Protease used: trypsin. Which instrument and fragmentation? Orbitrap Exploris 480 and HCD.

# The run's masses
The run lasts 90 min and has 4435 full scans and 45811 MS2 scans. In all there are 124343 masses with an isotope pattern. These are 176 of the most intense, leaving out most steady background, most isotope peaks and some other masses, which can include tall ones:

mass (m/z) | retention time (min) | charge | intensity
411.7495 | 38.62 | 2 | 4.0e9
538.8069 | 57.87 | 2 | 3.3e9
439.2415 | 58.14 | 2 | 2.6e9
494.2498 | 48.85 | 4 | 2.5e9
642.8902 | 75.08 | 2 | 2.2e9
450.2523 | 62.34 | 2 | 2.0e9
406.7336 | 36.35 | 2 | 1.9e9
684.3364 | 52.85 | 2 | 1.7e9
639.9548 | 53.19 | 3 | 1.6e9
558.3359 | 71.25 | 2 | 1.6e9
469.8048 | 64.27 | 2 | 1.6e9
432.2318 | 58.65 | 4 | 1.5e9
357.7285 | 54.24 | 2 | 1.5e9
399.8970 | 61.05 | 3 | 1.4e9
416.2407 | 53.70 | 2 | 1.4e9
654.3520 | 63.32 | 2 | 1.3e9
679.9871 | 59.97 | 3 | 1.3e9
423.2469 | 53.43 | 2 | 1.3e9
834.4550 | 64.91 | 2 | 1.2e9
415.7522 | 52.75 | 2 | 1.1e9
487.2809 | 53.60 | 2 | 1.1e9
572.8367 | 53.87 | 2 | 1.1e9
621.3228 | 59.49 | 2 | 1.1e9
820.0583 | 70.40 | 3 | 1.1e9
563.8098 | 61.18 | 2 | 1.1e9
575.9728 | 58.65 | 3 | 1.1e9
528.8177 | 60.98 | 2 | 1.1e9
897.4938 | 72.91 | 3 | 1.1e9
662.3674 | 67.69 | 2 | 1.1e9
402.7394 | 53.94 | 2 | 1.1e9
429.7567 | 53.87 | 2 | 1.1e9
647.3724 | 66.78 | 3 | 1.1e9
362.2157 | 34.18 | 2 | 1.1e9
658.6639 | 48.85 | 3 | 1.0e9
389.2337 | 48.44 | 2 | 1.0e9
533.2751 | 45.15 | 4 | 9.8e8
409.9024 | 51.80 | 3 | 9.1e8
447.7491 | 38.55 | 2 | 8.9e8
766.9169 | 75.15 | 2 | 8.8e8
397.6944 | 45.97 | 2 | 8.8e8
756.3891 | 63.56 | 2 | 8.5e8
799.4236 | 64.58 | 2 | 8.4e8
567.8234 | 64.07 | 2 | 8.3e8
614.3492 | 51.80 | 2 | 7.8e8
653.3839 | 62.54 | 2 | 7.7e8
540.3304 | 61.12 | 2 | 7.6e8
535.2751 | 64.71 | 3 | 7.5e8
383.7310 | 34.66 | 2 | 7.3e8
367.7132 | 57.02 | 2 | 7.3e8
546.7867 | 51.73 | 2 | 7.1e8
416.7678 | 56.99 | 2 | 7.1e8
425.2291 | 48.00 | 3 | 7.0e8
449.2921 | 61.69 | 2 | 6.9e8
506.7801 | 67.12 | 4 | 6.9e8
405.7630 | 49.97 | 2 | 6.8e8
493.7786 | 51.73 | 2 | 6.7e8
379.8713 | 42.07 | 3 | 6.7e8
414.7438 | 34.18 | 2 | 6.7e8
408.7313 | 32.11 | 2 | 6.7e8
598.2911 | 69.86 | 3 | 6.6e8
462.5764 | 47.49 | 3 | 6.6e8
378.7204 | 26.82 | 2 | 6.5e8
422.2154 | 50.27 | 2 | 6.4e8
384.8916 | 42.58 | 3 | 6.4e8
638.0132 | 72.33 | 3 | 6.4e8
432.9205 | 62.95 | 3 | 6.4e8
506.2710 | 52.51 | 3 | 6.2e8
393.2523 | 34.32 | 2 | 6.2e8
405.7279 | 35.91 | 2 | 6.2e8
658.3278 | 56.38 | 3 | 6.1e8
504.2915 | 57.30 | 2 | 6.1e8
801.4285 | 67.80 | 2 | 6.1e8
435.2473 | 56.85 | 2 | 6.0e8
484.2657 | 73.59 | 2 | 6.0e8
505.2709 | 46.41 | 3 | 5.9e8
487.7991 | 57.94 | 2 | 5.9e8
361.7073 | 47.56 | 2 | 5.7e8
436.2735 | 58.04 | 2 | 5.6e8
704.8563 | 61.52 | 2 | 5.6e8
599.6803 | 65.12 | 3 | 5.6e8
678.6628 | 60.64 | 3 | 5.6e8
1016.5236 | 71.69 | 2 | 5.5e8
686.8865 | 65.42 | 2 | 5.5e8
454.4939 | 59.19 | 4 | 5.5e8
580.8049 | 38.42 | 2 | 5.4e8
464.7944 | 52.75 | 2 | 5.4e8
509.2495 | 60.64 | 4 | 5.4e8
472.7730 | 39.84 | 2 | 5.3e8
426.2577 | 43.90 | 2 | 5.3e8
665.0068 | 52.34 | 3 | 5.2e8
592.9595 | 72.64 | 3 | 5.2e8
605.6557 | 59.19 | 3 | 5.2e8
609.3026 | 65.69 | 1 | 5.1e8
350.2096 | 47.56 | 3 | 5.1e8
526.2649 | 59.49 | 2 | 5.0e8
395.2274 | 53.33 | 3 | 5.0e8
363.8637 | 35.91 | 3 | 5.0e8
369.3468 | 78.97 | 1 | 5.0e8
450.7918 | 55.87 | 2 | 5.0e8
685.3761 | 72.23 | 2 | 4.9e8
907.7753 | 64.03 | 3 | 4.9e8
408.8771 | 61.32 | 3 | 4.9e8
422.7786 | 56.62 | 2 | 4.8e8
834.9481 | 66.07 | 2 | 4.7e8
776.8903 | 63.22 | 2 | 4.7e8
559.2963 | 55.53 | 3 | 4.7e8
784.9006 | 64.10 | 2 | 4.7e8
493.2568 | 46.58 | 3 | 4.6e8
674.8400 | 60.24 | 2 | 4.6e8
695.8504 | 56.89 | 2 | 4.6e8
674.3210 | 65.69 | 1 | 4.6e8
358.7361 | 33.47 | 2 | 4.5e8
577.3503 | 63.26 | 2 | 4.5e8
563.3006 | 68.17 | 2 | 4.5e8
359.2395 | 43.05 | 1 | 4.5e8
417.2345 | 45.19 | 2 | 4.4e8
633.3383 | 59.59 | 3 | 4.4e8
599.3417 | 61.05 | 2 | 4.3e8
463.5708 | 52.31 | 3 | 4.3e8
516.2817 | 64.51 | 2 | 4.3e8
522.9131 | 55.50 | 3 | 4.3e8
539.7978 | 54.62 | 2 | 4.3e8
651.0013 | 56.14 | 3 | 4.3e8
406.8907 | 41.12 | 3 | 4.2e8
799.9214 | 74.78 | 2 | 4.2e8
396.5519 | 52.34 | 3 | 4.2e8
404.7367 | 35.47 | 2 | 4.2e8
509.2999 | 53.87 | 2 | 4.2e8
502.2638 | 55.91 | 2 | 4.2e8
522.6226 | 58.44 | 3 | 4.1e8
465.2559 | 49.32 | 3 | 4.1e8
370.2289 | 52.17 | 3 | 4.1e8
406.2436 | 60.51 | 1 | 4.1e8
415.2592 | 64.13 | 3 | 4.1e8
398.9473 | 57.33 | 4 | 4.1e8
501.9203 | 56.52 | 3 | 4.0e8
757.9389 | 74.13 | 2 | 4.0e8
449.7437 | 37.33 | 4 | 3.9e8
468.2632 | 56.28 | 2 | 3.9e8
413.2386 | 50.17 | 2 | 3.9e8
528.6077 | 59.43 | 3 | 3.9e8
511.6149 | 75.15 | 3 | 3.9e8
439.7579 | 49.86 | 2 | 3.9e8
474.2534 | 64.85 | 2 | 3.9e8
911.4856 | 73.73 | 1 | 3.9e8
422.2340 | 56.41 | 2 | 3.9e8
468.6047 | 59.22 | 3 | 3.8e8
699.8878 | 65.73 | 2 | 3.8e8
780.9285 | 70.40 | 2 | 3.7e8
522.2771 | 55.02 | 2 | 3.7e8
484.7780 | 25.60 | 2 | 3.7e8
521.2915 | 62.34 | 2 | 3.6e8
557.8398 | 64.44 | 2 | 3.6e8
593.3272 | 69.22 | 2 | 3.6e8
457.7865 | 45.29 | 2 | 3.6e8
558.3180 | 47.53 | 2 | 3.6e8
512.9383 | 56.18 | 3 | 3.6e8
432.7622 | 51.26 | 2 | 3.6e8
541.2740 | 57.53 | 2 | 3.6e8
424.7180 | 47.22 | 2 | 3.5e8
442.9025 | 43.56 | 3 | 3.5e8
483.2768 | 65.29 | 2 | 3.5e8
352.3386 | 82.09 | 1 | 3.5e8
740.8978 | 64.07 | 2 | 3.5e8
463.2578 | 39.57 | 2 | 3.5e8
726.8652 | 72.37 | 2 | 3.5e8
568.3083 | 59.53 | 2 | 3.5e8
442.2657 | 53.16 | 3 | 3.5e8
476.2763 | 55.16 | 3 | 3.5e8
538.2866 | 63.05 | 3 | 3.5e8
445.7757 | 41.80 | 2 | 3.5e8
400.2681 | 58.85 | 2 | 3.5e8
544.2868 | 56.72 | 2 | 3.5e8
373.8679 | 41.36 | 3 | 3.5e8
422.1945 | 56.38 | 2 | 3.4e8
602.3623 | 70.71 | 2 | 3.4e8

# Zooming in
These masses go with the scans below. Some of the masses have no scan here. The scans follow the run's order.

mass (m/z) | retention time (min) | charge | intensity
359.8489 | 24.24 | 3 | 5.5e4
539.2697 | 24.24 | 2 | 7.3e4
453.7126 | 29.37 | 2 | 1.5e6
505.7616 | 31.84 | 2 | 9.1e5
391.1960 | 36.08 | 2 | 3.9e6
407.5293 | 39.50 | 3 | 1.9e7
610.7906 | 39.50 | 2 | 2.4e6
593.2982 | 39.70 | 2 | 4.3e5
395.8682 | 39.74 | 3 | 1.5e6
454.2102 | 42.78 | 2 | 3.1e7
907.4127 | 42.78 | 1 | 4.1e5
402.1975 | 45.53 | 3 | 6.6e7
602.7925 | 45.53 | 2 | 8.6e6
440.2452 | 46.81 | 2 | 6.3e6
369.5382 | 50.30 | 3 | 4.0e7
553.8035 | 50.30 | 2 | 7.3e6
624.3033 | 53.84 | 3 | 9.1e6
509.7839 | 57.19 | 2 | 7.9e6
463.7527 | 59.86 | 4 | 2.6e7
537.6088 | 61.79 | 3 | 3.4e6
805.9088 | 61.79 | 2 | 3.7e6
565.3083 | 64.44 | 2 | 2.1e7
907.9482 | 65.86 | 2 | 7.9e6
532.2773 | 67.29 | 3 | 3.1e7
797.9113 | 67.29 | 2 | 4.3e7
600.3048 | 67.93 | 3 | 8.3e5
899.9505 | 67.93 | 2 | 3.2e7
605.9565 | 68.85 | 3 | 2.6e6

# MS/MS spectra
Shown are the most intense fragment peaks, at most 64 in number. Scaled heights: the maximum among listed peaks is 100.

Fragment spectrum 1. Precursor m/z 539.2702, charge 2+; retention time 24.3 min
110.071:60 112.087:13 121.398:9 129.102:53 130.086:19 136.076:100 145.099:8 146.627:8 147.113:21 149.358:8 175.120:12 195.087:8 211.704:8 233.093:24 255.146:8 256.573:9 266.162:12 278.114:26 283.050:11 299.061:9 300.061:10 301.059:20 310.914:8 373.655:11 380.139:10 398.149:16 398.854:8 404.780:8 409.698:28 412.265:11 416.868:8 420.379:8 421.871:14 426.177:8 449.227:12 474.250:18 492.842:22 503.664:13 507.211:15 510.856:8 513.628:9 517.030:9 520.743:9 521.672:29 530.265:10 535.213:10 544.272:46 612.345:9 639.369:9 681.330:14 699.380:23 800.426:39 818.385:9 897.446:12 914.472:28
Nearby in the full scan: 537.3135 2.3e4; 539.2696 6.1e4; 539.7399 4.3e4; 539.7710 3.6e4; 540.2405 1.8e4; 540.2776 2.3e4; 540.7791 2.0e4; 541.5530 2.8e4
Fragment matches: 110.071 = imm H, 129.102 = y1-H2O, 130.086 = y1-NH3, 136.076 = imm Y, 147.113 = y1, 278.114 = b2, 412.265 = y3, 449.227 = y8-NH3++, 530.265 = precursor-H2O++, 612.345 = y5, 699.380 = y6, 800.426 = y7, 897.446 = y8-NH3, 914.472 = y8
Shortlist:
1) YNTSEAHKK (0.99)

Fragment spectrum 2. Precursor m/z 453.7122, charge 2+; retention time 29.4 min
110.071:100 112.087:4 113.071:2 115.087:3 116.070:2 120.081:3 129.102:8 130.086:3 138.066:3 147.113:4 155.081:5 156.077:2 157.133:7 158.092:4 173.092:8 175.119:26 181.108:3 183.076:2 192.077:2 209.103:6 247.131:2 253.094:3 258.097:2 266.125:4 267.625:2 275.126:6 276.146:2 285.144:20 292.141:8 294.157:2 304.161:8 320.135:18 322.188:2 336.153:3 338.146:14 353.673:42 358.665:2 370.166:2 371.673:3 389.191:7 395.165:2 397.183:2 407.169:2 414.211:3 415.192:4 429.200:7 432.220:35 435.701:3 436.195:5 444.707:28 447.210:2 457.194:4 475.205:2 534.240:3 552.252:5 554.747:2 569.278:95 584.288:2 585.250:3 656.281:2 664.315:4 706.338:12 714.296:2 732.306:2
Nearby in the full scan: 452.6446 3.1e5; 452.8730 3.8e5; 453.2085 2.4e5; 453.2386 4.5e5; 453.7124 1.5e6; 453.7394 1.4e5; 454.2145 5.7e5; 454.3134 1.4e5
Fragment matches: 110.071 = imm H, 112.087 = imm R-NH3, 158.092 = y1-NH3, 173.092 = a2, 175.119 = y1, 181.108 = internal-AH-CO, 183.076 = b2-H2O, 209.103 = internal-AH, 247.131 = internal-HH-CO, 266.125 = internal-HQ, 275.126 = internal-HH, 285.144 = y4++, 304.161 = y2, 320.135 = b3-H2O, 338.146 = b3, 353.673 = y5++, 389.191 = y6++, 395.165 = internal-HQE, 414.211 = y3-H2O, 415.192 = y3-NH3, 432.220 = y3, 444.707 = precursor-H2O++, 447.210 = a4, 457.194 = b4-H2O, 475.205 = b4, 552.252 = y4-NH3, 569.278 = y4, 585.250 = b5-H2O, 706.338 = y5, 714.296 = b6-H2O, 732.306 = b6
Shortlist:
1) EAHHQER (0.99)

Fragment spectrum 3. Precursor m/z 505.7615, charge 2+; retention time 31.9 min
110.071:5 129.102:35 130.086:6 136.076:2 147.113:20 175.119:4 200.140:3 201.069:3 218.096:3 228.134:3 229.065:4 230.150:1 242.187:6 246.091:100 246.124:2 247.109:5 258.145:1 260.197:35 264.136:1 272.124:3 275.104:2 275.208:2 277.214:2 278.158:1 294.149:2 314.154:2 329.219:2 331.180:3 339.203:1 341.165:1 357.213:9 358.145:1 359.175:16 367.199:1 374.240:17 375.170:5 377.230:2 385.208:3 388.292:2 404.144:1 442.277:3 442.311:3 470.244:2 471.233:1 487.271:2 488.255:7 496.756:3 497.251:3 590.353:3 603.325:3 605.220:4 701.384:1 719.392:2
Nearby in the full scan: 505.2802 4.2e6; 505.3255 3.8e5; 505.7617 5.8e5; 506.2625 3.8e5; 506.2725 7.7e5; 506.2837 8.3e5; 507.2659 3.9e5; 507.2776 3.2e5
Fragment matches: 129.102 = y1-H2O, 130.086 = y1-NH3, 136.076 = imm Y, 147.113 = y1, 264.136 = a2, 275.104 = b2-NH3, 275.208 = y2, 388.292 = y3, 404.144 = b3-NH3, 496.756 = precursor-H2O++, 497.251 = precursor-NH3++, 590.353 = y5, 605.220 = b5-H2O, 701.384 = y6-H2O, 719.392 = y6
Shortlist:
1) QYESDLKK (0.98)

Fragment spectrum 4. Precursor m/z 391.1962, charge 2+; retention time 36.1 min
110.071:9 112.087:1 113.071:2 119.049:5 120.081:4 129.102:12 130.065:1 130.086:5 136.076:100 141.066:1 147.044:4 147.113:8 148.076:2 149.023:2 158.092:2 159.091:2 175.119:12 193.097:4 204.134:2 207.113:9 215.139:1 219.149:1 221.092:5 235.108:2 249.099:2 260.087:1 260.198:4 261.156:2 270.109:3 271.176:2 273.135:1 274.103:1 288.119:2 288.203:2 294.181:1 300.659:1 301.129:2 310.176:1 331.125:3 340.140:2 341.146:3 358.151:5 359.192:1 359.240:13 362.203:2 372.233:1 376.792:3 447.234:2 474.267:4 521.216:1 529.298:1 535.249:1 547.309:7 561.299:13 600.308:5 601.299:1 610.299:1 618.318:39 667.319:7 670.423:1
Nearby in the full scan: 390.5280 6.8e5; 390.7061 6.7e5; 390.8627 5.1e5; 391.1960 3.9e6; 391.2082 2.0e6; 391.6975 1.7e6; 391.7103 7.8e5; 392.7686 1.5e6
Fragment matches: 112.087 = imm R-NH3, 136.076 = imm Y, 158.092 = y1-NH3, 175.119 = y1, 193.097 = a2, 221.092 = b2, 260.087 = internal-GSD, 271.176 = y2-NH3, 274.103 = internal-SDA, 288.203 = y2, 300.659 = y6-H2O++, 331.125 = internal-GSDA, 359.240 = y3, 474.267 = y4, 561.299 = y5, 600.308 = y6-H2O, 601.299 = y6-NH3, 618.318 = y6
Shortlist:
1) YGSDAIR (0.99)

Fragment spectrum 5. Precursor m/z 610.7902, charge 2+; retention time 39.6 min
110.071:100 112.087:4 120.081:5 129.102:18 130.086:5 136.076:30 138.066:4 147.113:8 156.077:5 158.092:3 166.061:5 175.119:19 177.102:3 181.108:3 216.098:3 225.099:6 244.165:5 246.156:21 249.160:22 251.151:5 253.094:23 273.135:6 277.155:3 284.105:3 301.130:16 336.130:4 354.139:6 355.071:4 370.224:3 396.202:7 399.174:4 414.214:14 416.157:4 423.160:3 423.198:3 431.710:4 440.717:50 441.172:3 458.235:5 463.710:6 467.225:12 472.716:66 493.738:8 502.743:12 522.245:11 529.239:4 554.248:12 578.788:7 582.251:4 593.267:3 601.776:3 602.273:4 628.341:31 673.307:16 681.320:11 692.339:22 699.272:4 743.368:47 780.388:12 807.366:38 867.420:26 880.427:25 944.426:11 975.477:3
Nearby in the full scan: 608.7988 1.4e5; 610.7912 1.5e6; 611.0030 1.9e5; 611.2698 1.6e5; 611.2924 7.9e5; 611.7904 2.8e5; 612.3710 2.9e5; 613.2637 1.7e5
Fragment matches: 110.071 = imm H, 112.087 = imm R-NH3, 136.076 = imm Y, 158.092 = y1-NH3, 175.119 = y1, 225.099 = internal-HD-CO, 246.156 = y2, 249.160 = a2, 253.094 = internal-HD, 273.135 = internal-YH-CO, 277.155 = b2, 301.130 = internal-YH, 396.202 = b3-H2O, 414.214 = b3, 416.157 = internal-YHD, 423.198 = internal-HDGL, 440.717 = y8-CH4SO++, 458.235 = y4-CH4SO, 463.710 = y8-H2O++, 472.716 = y8++, 522.245 = y9-CH4SO++, 529.239 = b4, 554.248 = y9++, 578.788 = precursor-CH4SO++, 602.273 = precursor-NH3++, 628.341 = y6-CH4SO, 692.339 = y6, 743.368 = y7-CH4SO, 807.366 = y7, 880.427 = y8-CH4SO, 944.426 = y8
Shortlist:
1) LYHDGLM(ox)EAR (0.99)

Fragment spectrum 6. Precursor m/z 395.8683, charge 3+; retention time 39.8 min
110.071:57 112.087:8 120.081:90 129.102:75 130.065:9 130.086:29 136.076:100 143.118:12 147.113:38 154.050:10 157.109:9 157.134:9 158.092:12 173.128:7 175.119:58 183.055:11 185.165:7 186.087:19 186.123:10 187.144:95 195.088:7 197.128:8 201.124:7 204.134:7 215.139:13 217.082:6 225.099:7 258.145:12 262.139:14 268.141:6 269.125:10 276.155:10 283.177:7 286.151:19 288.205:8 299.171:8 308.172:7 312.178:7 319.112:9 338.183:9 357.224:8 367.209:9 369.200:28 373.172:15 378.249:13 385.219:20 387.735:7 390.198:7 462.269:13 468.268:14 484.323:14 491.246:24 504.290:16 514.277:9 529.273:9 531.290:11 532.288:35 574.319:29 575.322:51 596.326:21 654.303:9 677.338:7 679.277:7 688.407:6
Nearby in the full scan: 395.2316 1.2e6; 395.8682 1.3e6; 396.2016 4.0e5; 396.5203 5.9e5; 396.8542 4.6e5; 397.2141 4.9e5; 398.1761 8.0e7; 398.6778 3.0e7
Fragment matches: 112.087 = imm R-NH3, 120.081 = imm F, 129.102 = y1-H2O, 130.086 = y1-NH3, 136.076 = imm Y, 147.113 = y1, 262.139 = y2, 268.141 = b2-H2O, 269.125 = b2-NH3, 286.151 = b2, 357.224 = a3, 367.209 = b3-H2O, 373.172 = y3-NH3, 385.219 = b3, 390.198 = y3, 491.246 = y4, 504.290 = a4, 514.277 = b4-H2O, 532.288 = b4, 654.303 = y5, 677.338 = b5-H2O
Shortlist:
1) ERVFYTQDK (0.99)

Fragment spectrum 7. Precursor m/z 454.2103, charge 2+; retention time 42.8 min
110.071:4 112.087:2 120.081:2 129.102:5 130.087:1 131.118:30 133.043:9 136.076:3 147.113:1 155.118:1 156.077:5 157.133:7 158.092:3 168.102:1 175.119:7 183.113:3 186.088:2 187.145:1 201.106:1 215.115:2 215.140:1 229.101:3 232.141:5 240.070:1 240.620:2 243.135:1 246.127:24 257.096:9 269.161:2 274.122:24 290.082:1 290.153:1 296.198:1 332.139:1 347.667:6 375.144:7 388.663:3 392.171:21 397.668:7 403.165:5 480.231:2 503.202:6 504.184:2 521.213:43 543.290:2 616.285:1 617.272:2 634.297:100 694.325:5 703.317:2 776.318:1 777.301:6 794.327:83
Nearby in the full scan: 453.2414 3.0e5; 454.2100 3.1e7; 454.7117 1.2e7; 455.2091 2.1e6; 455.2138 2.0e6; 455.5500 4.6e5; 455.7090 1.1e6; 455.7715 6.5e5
Fragment matches: 112.087 = imm R-NH3, 133.043 = imm C(cam), 158.092 = y1-NH3, 175.119 = y1, 215.115 = y2-NH3, 215.140 = internal-LE-CO, 232.141 = y2, 243.135 = internal-LE, 246.127 = a2, 274.122 = b2, 290.082 = internal-EC(cam), 375.144 = y3-NH3, 388.663 = y6-H2O++, 392.171 = y3, 397.668 = y6++, 403.165 = internal-C(cam)LE, 503.202 = y4-H2O, 504.184 = y4-NH3, 521.213 = y4, 616.285 = y5-H2O, 617.272 = y5-NH3, 634.297 = y5, 776.318 = y6-H2O, 777.301 = y6-NH3, 794.327 = y6
Shortlist:
1) IC(cam)LEC(cam)GR (0.99)

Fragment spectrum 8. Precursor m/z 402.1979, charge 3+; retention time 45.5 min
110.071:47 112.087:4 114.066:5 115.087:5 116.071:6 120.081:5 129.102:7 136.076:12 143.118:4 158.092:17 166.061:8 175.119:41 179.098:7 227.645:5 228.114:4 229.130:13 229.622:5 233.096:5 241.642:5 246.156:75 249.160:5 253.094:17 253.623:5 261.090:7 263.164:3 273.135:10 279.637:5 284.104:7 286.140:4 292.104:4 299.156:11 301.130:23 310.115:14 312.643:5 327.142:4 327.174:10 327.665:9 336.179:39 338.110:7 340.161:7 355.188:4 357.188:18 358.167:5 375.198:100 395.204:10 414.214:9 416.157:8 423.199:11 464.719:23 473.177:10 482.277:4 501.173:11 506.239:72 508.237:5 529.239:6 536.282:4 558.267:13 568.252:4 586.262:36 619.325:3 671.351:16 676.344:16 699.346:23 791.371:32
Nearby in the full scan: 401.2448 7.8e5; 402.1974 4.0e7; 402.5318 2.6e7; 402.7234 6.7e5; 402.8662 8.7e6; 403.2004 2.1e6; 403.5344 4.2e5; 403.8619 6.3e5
Relative to scan 5, the neutral mass is about 15.99 Da lighter. Shared peaks include that scan's b3, b4, y1 and y2. Moved by the same mass, divided by the ion's charge: scan 5's y6 to 676.344, y7 to 791.371, y8++ to 464.719.
Fragment matches: 110.071 = imm H, 112.087 = imm R-NH3, 136.076 = imm Y, 158.092 = y1-NH3, 175.119 = y1, 179.098 = y3-H2O++, 229.130 = y2-NH3, 233.096 = internal-ME-CO, 246.156 = y2, 249.160 = a2, 253.094 = internal-HD, 253.623 = y4++, 261.090 = internal-ME, 273.135 = internal-YH-CO, 286.140 = internal-DGL, 301.130 = internal-YH, 310.115 = internal-HDG, 357.188 = y3-H2O, 375.198 = y3, 414.214 = b3, 416.157 = internal-YHD, 423.199 = internal-HDGL, 464.719 = y8++, 473.177 = internal-YHDG, 506.239 = y4, 529.239 = b4, 558.267 = a5, 568.252 = b5-H2O, 586.262 = b5, 619.325 = y5, 671.351 = a6, 676.344 = y6, 699.346 = b6, 791.371 = y7
Shortlist:
1) LYHDGLMEAR (0.99)

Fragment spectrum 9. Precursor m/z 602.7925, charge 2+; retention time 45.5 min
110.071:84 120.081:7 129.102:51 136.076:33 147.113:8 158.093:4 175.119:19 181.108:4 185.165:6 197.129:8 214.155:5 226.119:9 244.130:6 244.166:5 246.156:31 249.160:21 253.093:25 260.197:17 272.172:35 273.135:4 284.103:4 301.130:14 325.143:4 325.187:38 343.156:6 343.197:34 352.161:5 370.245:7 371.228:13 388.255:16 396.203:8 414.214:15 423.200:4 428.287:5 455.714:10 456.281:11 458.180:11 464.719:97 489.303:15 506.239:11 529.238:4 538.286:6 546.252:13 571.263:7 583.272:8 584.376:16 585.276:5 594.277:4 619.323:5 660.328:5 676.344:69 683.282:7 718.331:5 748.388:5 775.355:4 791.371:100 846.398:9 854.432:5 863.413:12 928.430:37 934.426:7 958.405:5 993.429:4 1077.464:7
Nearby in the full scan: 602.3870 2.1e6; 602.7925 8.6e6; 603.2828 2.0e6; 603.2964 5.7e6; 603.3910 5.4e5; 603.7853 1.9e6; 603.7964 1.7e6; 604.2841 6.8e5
The same neutral mass as scan 8, at another charge and at about the same time. Shared peaks include scan 8's b4, y1, y2, y4, y5, y6, y7 and y8++.
Fragment matches: 110.071 = imm H, 136.076 = imm Y, 158.093 = y1-NH3, 175.119 = y1, 246.156 = y2, 249.160 = a2, 253.093 = internal-HD, 273.135 = internal-YH-CO, 301.130 = internal-YH, 396.203 = b3-H2O, 414.214 = b3, 423.200 = internal-HDGL, 455.714 = y8-H2O++, 464.719 = y8++, 506.239 = y4, 529.238 = b4, 546.252 = y9++, 594.277 = precursor-NH3++, 619.323 = y5, 676.344 = y6, 791.371 = y7, 928.430 = y8
Shortlist:
1) LYHDGLMEAR (0.99)

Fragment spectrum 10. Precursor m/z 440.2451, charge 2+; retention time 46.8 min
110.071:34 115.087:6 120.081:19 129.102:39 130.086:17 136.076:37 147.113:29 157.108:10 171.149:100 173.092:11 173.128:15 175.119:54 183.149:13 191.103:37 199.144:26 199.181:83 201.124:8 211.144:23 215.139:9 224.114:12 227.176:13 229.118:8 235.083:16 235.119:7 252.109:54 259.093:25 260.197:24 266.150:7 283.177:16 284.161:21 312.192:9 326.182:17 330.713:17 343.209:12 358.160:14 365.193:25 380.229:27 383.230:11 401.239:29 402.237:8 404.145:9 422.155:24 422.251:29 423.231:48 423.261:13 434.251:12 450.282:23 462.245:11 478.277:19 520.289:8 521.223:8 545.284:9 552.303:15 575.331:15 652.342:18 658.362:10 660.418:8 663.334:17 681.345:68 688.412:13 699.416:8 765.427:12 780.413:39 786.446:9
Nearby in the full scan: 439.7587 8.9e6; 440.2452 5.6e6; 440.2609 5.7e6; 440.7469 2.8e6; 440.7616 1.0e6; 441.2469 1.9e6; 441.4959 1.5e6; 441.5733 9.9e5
Fragment matches: 129.102 = y1-H2O, 130.086 = y1-NH3, 136.076 = imm Y, 147.113 = y1, 171.149 = a2, 199.144 = b2, 260.197 = y2, 358.160 = internal-VEE, 404.145 = internal-EEY-H2O, 422.155 = internal-EEY, 423.261 = y3, 521.223 = internal-VEEY, 552.303 = y4, 663.334 = y5-H2O, 681.345 = y5, 780.413 = y6
Shortlist:
1) VVEEYLK (0.99)

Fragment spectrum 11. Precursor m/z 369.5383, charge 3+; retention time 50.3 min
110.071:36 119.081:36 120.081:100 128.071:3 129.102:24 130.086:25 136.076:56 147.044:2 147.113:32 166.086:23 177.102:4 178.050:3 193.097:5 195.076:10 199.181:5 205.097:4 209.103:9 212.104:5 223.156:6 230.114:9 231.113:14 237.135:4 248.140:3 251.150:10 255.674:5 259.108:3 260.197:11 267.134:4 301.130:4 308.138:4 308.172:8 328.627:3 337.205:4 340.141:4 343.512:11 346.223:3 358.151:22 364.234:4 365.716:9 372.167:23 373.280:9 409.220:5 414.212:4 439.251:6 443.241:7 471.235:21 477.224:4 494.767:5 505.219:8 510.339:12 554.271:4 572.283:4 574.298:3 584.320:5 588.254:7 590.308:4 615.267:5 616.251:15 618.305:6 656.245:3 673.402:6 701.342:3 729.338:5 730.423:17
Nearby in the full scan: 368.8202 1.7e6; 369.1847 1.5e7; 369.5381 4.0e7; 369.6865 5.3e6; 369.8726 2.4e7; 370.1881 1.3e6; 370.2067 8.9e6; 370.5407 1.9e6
Fragment matches: 110.071 = imm H, 120.081 = imm F, 129.102 = y1-H2O, 130.086 = y1-NH3, 136.076 = imm Y, 147.113 = y1, 177.102 = internal-FG-CO, 205.097 = internal-FG, 212.104 = b2-H2O, 223.156 = internal-HI-CO, 230.114 = b2, 251.150 = internal-HI, 255.674 = y4++, 260.197 = y2, 301.130 = internal-YH, 337.205 = y5++, 358.151 = internal-GYH, 364.234 = internal-HII, 365.716 = y6++, 373.280 = y3, 414.212 = internal-YHI, 439.251 = y7++, 471.235 = internal-GYHI, 494.767 = y8-NH3++, 505.219 = internal-FGYH, 510.339 = y4, 673.402 = y5, 730.423 = y6
Shortlist:
1) TQFGYHIIK (0.99)

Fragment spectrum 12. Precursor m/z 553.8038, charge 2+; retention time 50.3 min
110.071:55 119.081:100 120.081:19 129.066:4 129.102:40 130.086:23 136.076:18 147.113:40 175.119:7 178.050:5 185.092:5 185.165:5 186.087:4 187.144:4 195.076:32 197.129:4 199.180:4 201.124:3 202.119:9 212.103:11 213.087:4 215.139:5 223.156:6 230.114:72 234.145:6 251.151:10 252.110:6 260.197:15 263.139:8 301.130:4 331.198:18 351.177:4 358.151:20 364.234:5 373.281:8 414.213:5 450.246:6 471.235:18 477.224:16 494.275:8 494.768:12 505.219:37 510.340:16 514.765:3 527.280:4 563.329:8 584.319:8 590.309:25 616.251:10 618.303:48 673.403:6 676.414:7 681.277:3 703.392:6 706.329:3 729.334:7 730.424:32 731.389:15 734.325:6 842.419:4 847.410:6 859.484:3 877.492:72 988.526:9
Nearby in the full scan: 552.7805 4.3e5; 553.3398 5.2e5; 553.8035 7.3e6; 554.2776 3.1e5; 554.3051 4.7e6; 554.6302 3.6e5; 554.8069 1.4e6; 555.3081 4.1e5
The same neutral mass as scan 11, at another charge and at about the same time. Shared peaks include that scan's b2, y1, y2, y3, y4, y5 and y6.
Fragment matches: 110.071 = imm H, 120.081 = imm F, 129.102 = y1-H2O, 130.086 = y1-NH3, 136.076 = imm Y, 147.113 = y1, 202.119 = a2, 212.103 = b2-H2O, 213.087 = b2-NH3, 223.156 = internal-HI-CO, 230.114 = b2, 251.151 = internal-HI, 260.197 = y2, 301.130 = internal-YH, 358.151 = internal-GYH, 364.234 = internal-HII, 373.281 = y3, 414.213 = internal-YHI, 471.235 = internal-GYHI, 494.768 = y8-NH3++, 505.219 = internal-FGYH, 510.340 = y4, 673.403 = y5, 706.329 = a6, 730.424 = y6, 734.325 = b6, 847.410 = b7, 877.492 = y7, 988.526 = y8-NH3
Shortlist:
1) TQFGYHIIK (0.99)

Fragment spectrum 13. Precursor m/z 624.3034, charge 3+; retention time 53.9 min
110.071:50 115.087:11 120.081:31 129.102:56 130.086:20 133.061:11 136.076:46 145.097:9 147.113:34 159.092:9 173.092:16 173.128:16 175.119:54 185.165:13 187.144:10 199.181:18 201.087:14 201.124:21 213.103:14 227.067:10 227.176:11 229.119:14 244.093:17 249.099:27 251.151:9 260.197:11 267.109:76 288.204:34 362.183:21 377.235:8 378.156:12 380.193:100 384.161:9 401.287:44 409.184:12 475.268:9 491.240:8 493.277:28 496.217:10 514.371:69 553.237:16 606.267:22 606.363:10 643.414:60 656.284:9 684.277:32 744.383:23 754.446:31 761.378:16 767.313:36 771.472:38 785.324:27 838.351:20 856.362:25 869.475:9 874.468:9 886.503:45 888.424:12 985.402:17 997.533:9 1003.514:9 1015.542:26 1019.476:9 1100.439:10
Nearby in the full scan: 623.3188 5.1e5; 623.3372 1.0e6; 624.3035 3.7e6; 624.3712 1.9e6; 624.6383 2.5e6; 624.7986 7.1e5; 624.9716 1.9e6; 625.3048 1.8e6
Fragment matches: 110.071 = imm H, 115.087 = a2, 145.097 = internal-TA-CO, 173.092 = internal-TA, 175.119 = y1, 199.181 = internal-LL-CO, 201.087 = internal-AE, 227.176 = internal-LL, 244.093 = internal-DQ, 249.099 = internal-EH-H2O, 267.109 = internal-EH, 288.204 = y2, 377.235 = y6-H2O++, 384.161 = b8-H2O++, 401.287 = y3, 409.184 = b4, 496.217 = b5, 514.371 = y4, 553.237 = b6, 643.414 = y5, 656.284 = a7, 684.277 = b7, 754.446 = y6-NH3, 767.313 = b8-H2O, 771.472 = y6, 785.324 = b8, 838.351 = b9-H2O, 856.362 = b9, 869.475 = y7-NH3, 886.503 = y7, 985.402 = b10, 997.533 = y8-H2O, 1015.542 = y8, 1100.439 = b11
Shortlist:
1) AAEHSGMTAEDQELLLR (0.99)

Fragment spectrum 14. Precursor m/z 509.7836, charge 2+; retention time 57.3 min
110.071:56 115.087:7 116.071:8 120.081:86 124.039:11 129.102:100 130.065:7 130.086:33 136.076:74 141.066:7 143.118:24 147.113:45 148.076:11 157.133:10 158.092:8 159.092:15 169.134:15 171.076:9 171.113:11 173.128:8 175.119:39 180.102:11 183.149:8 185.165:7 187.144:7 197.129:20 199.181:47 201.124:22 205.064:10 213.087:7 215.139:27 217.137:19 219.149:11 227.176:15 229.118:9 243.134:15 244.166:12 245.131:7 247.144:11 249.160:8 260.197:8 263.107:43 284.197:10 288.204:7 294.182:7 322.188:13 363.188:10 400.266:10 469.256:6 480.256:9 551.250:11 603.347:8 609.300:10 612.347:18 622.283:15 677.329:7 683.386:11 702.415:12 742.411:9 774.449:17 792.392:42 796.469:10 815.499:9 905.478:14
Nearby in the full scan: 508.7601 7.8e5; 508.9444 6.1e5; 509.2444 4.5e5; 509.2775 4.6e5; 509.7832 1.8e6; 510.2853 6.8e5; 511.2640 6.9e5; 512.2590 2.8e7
Fragment matches: 129.102 = y1-H2O, 130.086 = y1-NH3, 147.113 = y1, 199.181 = a2, 227.176 = b2, 284.197 = b3, 363.188 = y3, 551.250 = y5, 622.283 = y6, 792.392 = y8, 905.478 = y9
Shortlist:
1) ILGLAGMSEK (0.99)

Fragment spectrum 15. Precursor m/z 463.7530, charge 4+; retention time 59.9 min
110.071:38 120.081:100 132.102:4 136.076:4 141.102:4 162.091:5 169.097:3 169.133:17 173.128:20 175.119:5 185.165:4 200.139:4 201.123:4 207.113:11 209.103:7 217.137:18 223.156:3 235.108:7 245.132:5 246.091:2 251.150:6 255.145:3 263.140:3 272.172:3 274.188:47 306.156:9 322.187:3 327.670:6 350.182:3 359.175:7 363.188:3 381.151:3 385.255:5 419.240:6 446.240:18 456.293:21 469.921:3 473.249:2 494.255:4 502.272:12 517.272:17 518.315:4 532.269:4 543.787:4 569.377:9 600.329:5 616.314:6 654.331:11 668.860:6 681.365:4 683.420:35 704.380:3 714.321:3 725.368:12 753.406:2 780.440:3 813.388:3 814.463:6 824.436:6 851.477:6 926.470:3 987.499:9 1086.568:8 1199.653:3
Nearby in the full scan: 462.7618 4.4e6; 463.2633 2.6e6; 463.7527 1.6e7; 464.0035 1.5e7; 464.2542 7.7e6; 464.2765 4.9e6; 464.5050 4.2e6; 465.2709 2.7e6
Fragment matches: 110.071 = imm H, 120.081 = imm F, 136.076 = imm Y, 141.102 = internal-PA-CO, 169.097 = internal-PA, 173.128 = internal-SI-CO, 175.119 = y1, 201.123 = internal-SI, 207.113 = a2, 209.103 = internal-AH, 223.156 = internal-HL-CO, 235.108 = b2, 251.150 = internal-HL, 263.140 = internal-VY, 274.188 = y2, 306.156 = internal-PAH, 322.187 = internal-AHL, 327.670 = y6++, 363.188 = y7++, 381.151 = internal-HAGD, 419.240 = internal-IPAH, 446.240 = y4, 469.921 = y13+++, 494.255 = y9++, 502.272 = y14+++, 517.272 = y5, 543.787 = y10++, 600.329 = y11++, 654.331 = y6, 668.860 = y12++, 704.380 = y13++, 725.368 = y7, 824.436 = y8, 987.499 = y9, 1086.568 = y10, 1199.653 = y11
Shortlist:
1) FSIPAHLVYVAHAGDVR (0.99)
Likely co-fragmented peptide: LMNIALPR (2+, m/z 464.28): 245.132 = b2, 272.172 = y2, 359.175 = b3, 385.255 = y3, 456.293 = y4, 569.377 = y5, 683.420 = y6, 814.463 = y7

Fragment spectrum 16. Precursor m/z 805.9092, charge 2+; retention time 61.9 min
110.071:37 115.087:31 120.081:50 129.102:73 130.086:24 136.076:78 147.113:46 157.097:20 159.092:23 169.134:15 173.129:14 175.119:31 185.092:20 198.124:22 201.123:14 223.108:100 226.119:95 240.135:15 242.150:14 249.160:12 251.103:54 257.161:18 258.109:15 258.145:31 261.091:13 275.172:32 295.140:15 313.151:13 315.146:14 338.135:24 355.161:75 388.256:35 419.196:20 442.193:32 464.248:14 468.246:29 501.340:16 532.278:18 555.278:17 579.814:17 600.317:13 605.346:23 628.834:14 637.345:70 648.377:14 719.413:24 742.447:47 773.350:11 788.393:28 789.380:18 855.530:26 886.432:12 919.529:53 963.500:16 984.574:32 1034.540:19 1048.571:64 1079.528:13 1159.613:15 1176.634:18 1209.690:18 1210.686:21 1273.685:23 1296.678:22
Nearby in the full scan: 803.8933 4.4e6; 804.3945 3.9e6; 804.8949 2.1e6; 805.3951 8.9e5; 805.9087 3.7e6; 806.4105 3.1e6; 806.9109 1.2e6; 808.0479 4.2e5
Fragment matches: 129.102 = y1-H2O, 130.086 = y1-NH3, 136.076 = imm Y, 147.113 = y1, 157.097 = internal-SP-CO, 173.129 = internal-IS-CO, 185.092 = internal-SP, 198.124 = internal-PQ-CO, 201.123 = internal-IS, 223.108 = a2, 226.119 = internal-PQ, 242.150 = internal-LQ, 251.103 = b2, 257.161 = y2-H2O, 258.109 = internal-QE, 258.145 = y2-NH3, 275.172 = y2, 295.140 = internal-SPQ-H2O, 313.151 = internal-SPQ, 338.135 = b3, 355.161 = internal-PQE, 388.256 = y3, 419.196 = internal-ISAM(ox), 442.193 = internal-SPQE, 468.246 = internal-PQEI, 501.340 = y4, 555.278 = internal-PQEIS, 579.814 = y10-H2O++, 605.346 = y11-CH4SO++, 628.834 = y11-NH3++, 637.345 = y11++, 648.377 = y5, 719.413 = y6, 742.447 = y7-CH4SO, 855.530 = y8-CH4SO, 919.529 = y8, 984.574 = y9-CH4SO, 1048.571 = y9, 1159.613 = y10-NH3, 1176.634 = y10, 1209.690 = y11-CH4SO, 1210.686 = y11-CH4SO iso1, 1273.685 = y11
Shortlist:
1) SYSPQEISAM(ox)ILQK (0.99)

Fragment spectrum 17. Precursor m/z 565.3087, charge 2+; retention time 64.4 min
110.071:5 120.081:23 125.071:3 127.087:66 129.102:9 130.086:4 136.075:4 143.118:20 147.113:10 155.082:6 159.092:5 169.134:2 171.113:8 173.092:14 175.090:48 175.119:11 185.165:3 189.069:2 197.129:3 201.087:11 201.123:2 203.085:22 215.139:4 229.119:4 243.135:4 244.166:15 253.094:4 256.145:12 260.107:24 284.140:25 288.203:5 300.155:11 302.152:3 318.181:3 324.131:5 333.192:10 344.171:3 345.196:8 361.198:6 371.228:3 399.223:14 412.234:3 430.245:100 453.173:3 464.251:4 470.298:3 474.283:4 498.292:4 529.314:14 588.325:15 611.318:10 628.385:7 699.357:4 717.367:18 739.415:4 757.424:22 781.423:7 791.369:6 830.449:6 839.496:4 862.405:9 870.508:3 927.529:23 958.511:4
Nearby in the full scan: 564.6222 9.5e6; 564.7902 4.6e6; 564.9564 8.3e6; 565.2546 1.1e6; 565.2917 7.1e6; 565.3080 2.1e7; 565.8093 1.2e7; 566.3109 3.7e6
Fragment matches: 129.102 = y1-H2O, 130.086 = y1-NH3, 143.118 = internal-GI-CO, 147.113 = y1, 159.092 = imm W, 169.134 = internal-VP-CO, 171.113 = internal-GI, 175.090 = a2, 189.069 = internal-MG, 197.129 = internal-VP, 201.123 = internal-EV-CO, 203.085 = b2, 215.139 = internal-IE-CO, 229.119 = internal-EV, 243.135 = internal-IE, 256.145 = internal-PW-CO, 260.107 = b3, 284.140 = internal-PW, 300.155 = internal-GIE, 302.152 = internal-MGI, 333.192 = y2, 399.223 = internal-GIEV, 412.234 = y3-H2O, 430.245 = y3, 529.314 = y4, 628.385 = y5, 739.415 = y6-H2O, 757.424 = y6, 870.508 = y7, 927.529 = y8
Shortlist:
1) AMGIEVVPWK (0.99)

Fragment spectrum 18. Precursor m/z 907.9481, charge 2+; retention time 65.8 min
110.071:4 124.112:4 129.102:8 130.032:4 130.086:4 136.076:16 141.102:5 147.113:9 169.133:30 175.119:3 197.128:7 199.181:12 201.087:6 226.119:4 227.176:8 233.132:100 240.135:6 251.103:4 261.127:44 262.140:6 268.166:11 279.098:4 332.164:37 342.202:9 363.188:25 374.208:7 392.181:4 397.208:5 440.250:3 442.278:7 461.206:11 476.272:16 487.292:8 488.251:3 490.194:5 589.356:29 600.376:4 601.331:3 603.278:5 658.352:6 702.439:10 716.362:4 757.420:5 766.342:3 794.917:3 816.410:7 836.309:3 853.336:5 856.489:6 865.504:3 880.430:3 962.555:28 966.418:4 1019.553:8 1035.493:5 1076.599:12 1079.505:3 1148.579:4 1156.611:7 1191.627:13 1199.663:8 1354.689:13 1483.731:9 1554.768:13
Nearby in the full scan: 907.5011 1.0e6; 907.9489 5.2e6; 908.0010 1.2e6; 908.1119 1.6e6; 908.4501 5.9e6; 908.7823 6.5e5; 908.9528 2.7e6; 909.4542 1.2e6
Fragment matches: 129.102 = y1-H2O, 130.086 = y1-NH3, 136.076 = imm Y, 147.113 = y1, 197.128 = b2-CH4SO, 199.181 = internal-IL-CO, 201.087 = internal-AE, 227.176 = internal-IL, 233.132 = a2, 251.103 = internal-YD-CO, 261.127 = b2, 262.140 = y2, 268.166 = b3-CH4SO, 279.098 = internal-YD, 332.164 = b3, 363.188 = y3, 374.208 = internal-PYI, 397.208 = b4-CH4SO, 461.206 = b4, 476.272 = y4, 487.292 = internal-PYIL, 488.251 = internal-NPYI, 490.194 = internal-YDNP, 589.356 = y5, 600.376 = internal-PYILI, 702.439 = y6, 836.309 = b7-NH3, 853.336 = b7, 865.504 = y7, 962.555 = y8, 1076.599 = y9, 1191.627 = y10, 1354.689 = y11, 1483.731 = y12, 1554.768 = y13
Shortlist:
1) M(ox)IAEYDNPYILITDK (0.99)

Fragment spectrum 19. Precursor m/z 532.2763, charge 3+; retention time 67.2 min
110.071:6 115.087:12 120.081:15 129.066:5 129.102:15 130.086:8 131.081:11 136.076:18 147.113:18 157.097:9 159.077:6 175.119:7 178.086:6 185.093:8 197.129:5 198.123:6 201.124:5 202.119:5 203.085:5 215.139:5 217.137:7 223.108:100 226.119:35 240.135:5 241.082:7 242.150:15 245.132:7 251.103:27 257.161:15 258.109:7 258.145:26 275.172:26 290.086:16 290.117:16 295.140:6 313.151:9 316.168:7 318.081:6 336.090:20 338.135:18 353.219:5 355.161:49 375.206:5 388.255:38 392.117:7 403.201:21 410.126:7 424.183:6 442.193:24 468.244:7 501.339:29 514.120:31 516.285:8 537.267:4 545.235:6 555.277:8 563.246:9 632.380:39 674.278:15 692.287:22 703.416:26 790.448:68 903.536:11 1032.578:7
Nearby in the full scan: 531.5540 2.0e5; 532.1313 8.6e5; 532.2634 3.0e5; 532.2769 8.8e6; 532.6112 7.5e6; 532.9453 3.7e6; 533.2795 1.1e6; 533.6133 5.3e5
Against scan 16, the neutral mass is about 16.00 Da lighter. Shared peaks include scan 16's b2, b3, y1, y2, y3 and y4. Moved by the same mass: scan 16's y5 to 632.380, y6 to 703.416, y8 to 903.536, y9 to 1032.578.
Fragment matches: 129.102 = y1-H2O, 130.086 = y1-NH3, 131.081 = internal-SA-CO, 136.076 = imm Y, 147.113 = y1, 157.097 = internal-SP-CO, 159.077 = internal-SA, 185.093 = internal-SP, 198.123 = internal-PQ-CO, 201.124 = internal-IS, 203.085 = internal-AM, 217.137 = internal-MI-CO, 223.108 = a2, 226.119 = internal-PQ, 242.150 = internal-LQ, 245.132 = internal-MI, 251.103 = b2, 257.161 = y2-H2O, 258.109 = internal-QE, 258.145 = y2-NH3, 275.172 = y2, 290.117 = internal-SAM, 295.140 = internal-SPQ-H2O, 313.151 = internal-SPQ, 316.168 = internal-AMI, 338.135 = b3, 355.161 = internal-PQE, 388.255 = y3, 403.201 = internal-ISAM, 442.193 = internal-SPQE, 468.244 = internal-PQEI, 501.339 = y4, 545.235 = b5-H2O, 555.277 = internal-PQEIS, 563.246 = b5, 632.380 = y5, 674.278 = b6-H2O, 692.287 = b6, 703.416 = y6, 790.448 = y7, 903.536 = y8, 1032.578 = y9
Shortlist:
1) SYSPQEISAMILQK (0.99)

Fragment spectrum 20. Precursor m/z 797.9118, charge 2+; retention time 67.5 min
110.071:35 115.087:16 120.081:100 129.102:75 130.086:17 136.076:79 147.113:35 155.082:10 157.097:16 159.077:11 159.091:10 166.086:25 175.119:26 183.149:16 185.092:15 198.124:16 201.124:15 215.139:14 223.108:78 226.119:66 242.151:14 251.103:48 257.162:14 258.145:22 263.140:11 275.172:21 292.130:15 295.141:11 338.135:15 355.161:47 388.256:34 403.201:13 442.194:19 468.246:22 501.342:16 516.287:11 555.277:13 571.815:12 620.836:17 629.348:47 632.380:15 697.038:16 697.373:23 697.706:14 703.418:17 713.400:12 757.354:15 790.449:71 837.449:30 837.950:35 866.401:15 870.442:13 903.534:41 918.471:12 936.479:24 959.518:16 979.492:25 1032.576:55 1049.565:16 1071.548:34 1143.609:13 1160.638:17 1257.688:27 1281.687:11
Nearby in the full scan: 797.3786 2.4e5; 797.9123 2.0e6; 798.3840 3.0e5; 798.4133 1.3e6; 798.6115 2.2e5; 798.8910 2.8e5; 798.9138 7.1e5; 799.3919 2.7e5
Same neutral mass as scan 19, at another charge and at about the same time. Recurring here: scan 19's y2, y3, y4, y5, y6, y7, y8 and y9.
Fragment matches: 129.102 = y1-H2O, 130.086 = y1-NH3, 136.076 = imm Y, 147.113 = y1, 157.097 = internal-SP-CO, 159.077 = internal-SA, 185.092 = internal-SP, 198.124 = internal-PQ-CO, 201.124 = internal-IS, 223.108 = a2, 226.119 = internal-PQ, 242.151 = internal-LQ, 251.103 = b2, 257.162 = y2-H2O, 258.145 = y2-NH3, 275.172 = y2, 338.135 = b3, 355.161 = internal-PQE, 388.256 = y3, 403.201 = internal-ISAM, 442.194 = internal-SPQE, 468.246 = internal-PQEI, 501.342 = y4, 555.277 = internal-PQEIS, 571.815 = y10-H2O++, 620.836 = y11-NH3++, 629.348 = y11++, 632.380 = y5, 703.418 = y6, 790.449 = y7, 903.534 = y8, 1032.576 = y9, 1143.609 = y10-NH3, 1160.638 = y10, 1257.688 = y11
Shortlist:
1) SYSPQEISAMILQK (0.99)

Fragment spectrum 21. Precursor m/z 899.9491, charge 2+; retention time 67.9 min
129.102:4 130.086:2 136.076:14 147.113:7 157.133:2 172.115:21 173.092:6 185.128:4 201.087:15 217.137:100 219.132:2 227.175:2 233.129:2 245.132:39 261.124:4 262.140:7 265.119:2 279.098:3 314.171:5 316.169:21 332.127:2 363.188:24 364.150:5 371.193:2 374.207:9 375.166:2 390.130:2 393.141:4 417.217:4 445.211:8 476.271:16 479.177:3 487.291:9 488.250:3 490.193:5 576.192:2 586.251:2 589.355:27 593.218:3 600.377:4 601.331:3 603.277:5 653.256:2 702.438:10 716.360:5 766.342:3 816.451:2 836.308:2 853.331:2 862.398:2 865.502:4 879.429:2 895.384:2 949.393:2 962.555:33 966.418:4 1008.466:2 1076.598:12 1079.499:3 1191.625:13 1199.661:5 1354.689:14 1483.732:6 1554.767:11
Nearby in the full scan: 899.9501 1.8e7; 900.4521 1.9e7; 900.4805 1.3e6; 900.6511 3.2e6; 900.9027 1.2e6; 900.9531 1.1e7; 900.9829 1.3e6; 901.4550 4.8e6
Against scan 18, this peptide measures about 16.00 Da lighter. Recurring here: scan 18's y6, y7, y8, y9, y10, y11, y12 and y13. Shifted by that mass: that scan's b2 to 245.132, b3 to 316.169, b4 to 445.211.
Fragment matches: 129.102 = y1-H2O, 130.086 = y1-NH3, 136.076 = imm Y, 147.113 = y1, 157.133 = internal-IA-CO, 173.092 = internal-AE-CO, 185.128 = internal-IA, 201.087 = internal-AE, 217.137 = a2, 227.175 = internal-IL, 233.129 = internal-PY-CO, 245.132 = b2, 261.124 = internal-PY, 262.140 = y2, 279.098 = internal-YD, 314.171 = internal-IAE, 316.169 = b3, 363.188 = y3, 364.150 = internal-AEY, 374.207 = internal-PYI, 375.166 = internal-NPY, 393.141 = internal-YDN, 417.217 = a4, 445.211 = b4, 476.271 = y4, 479.177 = internal-AEYD, 487.291 = internal-PYIL, 488.250 = internal-NPYI, 490.193 = internal-YDNP, 589.355 = y5, 600.377 = internal-PYILI, 702.438 = y6, 865.502 = y7, 962.555 = y8, 1076.598 = y9, 1191.625 = y10, 1354.689 = y11, 1483.732 = y12, 1554.767 = y13
Shortlist:
1) MIAEYDNPYILITDK (0.99)

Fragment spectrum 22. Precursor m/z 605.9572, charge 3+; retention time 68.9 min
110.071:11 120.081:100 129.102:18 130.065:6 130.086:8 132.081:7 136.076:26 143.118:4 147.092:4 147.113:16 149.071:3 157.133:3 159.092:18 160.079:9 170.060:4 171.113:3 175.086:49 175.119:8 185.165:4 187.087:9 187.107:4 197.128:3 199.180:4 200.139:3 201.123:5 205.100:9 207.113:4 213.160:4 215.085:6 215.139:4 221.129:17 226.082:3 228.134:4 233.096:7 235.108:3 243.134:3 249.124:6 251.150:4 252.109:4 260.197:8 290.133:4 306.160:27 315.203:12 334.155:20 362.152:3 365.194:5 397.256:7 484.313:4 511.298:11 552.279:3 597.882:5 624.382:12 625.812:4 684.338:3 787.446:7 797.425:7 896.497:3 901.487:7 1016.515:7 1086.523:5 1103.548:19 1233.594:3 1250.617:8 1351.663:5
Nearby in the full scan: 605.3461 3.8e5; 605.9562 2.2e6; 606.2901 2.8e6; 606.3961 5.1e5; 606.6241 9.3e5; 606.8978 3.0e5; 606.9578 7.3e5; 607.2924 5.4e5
Fragment matches: 110.071 = imm H, 120.081 = imm F, 129.102 = y1-H2O, 130.086 = y1-NH3, 136.076 = imm Y, 147.113 = y1, 159.092 = imm W, 200.139 = internal-LN-CO, 205.100 = internal-MT-CO, 207.113 = internal-FS-CO, 215.085 = internal-MT-H2O, 221.129 = internal-TF-CO, 228.134 = internal-LN, 233.096 = internal-MT, 235.108 = internal-FS, 249.124 = internal-TF, 251.150 = internal-HL, 252.109 = internal-NH, 260.197 = y2, 306.160 = a2, 334.155 = b2, 365.194 = internal-LNH, 397.256 = y3, 511.298 = y4, 552.279 = y9++, 624.382 = y5, 625.812 = y10++, 787.446 = y6, 901.487 = y7, 1016.515 = y8, 1086.523 = y9-NH3, 1103.548 = y9, 1233.594 = y10-NH3, 1250.617 = y10, 1351.663 = y11
Shortlist:
1) FWMTFSDNYLNHLK (0.99)

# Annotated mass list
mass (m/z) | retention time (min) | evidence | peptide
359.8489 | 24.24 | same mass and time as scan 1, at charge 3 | YNTSEAHKK
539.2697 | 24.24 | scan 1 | YNTSEAHKK
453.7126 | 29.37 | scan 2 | EAHHQER
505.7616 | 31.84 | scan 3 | QYESDLKK
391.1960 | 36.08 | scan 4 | YGSDAIR
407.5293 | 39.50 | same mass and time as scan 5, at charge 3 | LYHDGLM(ox)EAR
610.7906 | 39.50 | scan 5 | LYHDGLM(ox)EAR
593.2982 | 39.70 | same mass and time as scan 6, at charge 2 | ERVFYTQDK
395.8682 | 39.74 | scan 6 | ERVFYTQDK
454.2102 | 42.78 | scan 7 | IC(cam)LEC(cam)GR
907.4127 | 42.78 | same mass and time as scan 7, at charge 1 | IC(cam)LEC(cam)GR
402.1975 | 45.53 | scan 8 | LYHDGLMEAR
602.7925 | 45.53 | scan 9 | LYHDGLMEAR
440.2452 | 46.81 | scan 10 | VVEEYLK
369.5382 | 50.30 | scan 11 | TQFGYHIIK
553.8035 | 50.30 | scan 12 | TQFGYHIIK
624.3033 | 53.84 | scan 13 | AAEHSGMTAEDQELLLR
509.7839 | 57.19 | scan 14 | ILGLAGMSEK
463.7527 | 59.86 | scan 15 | FSIPAHLVYVAHAGDVR
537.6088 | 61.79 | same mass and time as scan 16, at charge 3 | SYSPQEISAM(ox)ILQK
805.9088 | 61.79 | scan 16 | SYSPQEISAM(ox)ILQK
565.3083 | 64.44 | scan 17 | AMGIEVVPWK
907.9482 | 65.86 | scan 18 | M(ox)IAEYDNPYILITDK
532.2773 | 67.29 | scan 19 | SYSPQEISAMILQK
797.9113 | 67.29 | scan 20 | SYSPQEISAMILQK
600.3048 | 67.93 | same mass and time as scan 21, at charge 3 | MIAEYDNPYILITDK
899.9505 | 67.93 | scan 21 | MIAEYDNPYILITDK
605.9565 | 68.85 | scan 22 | FWMTFSDNYLNHLK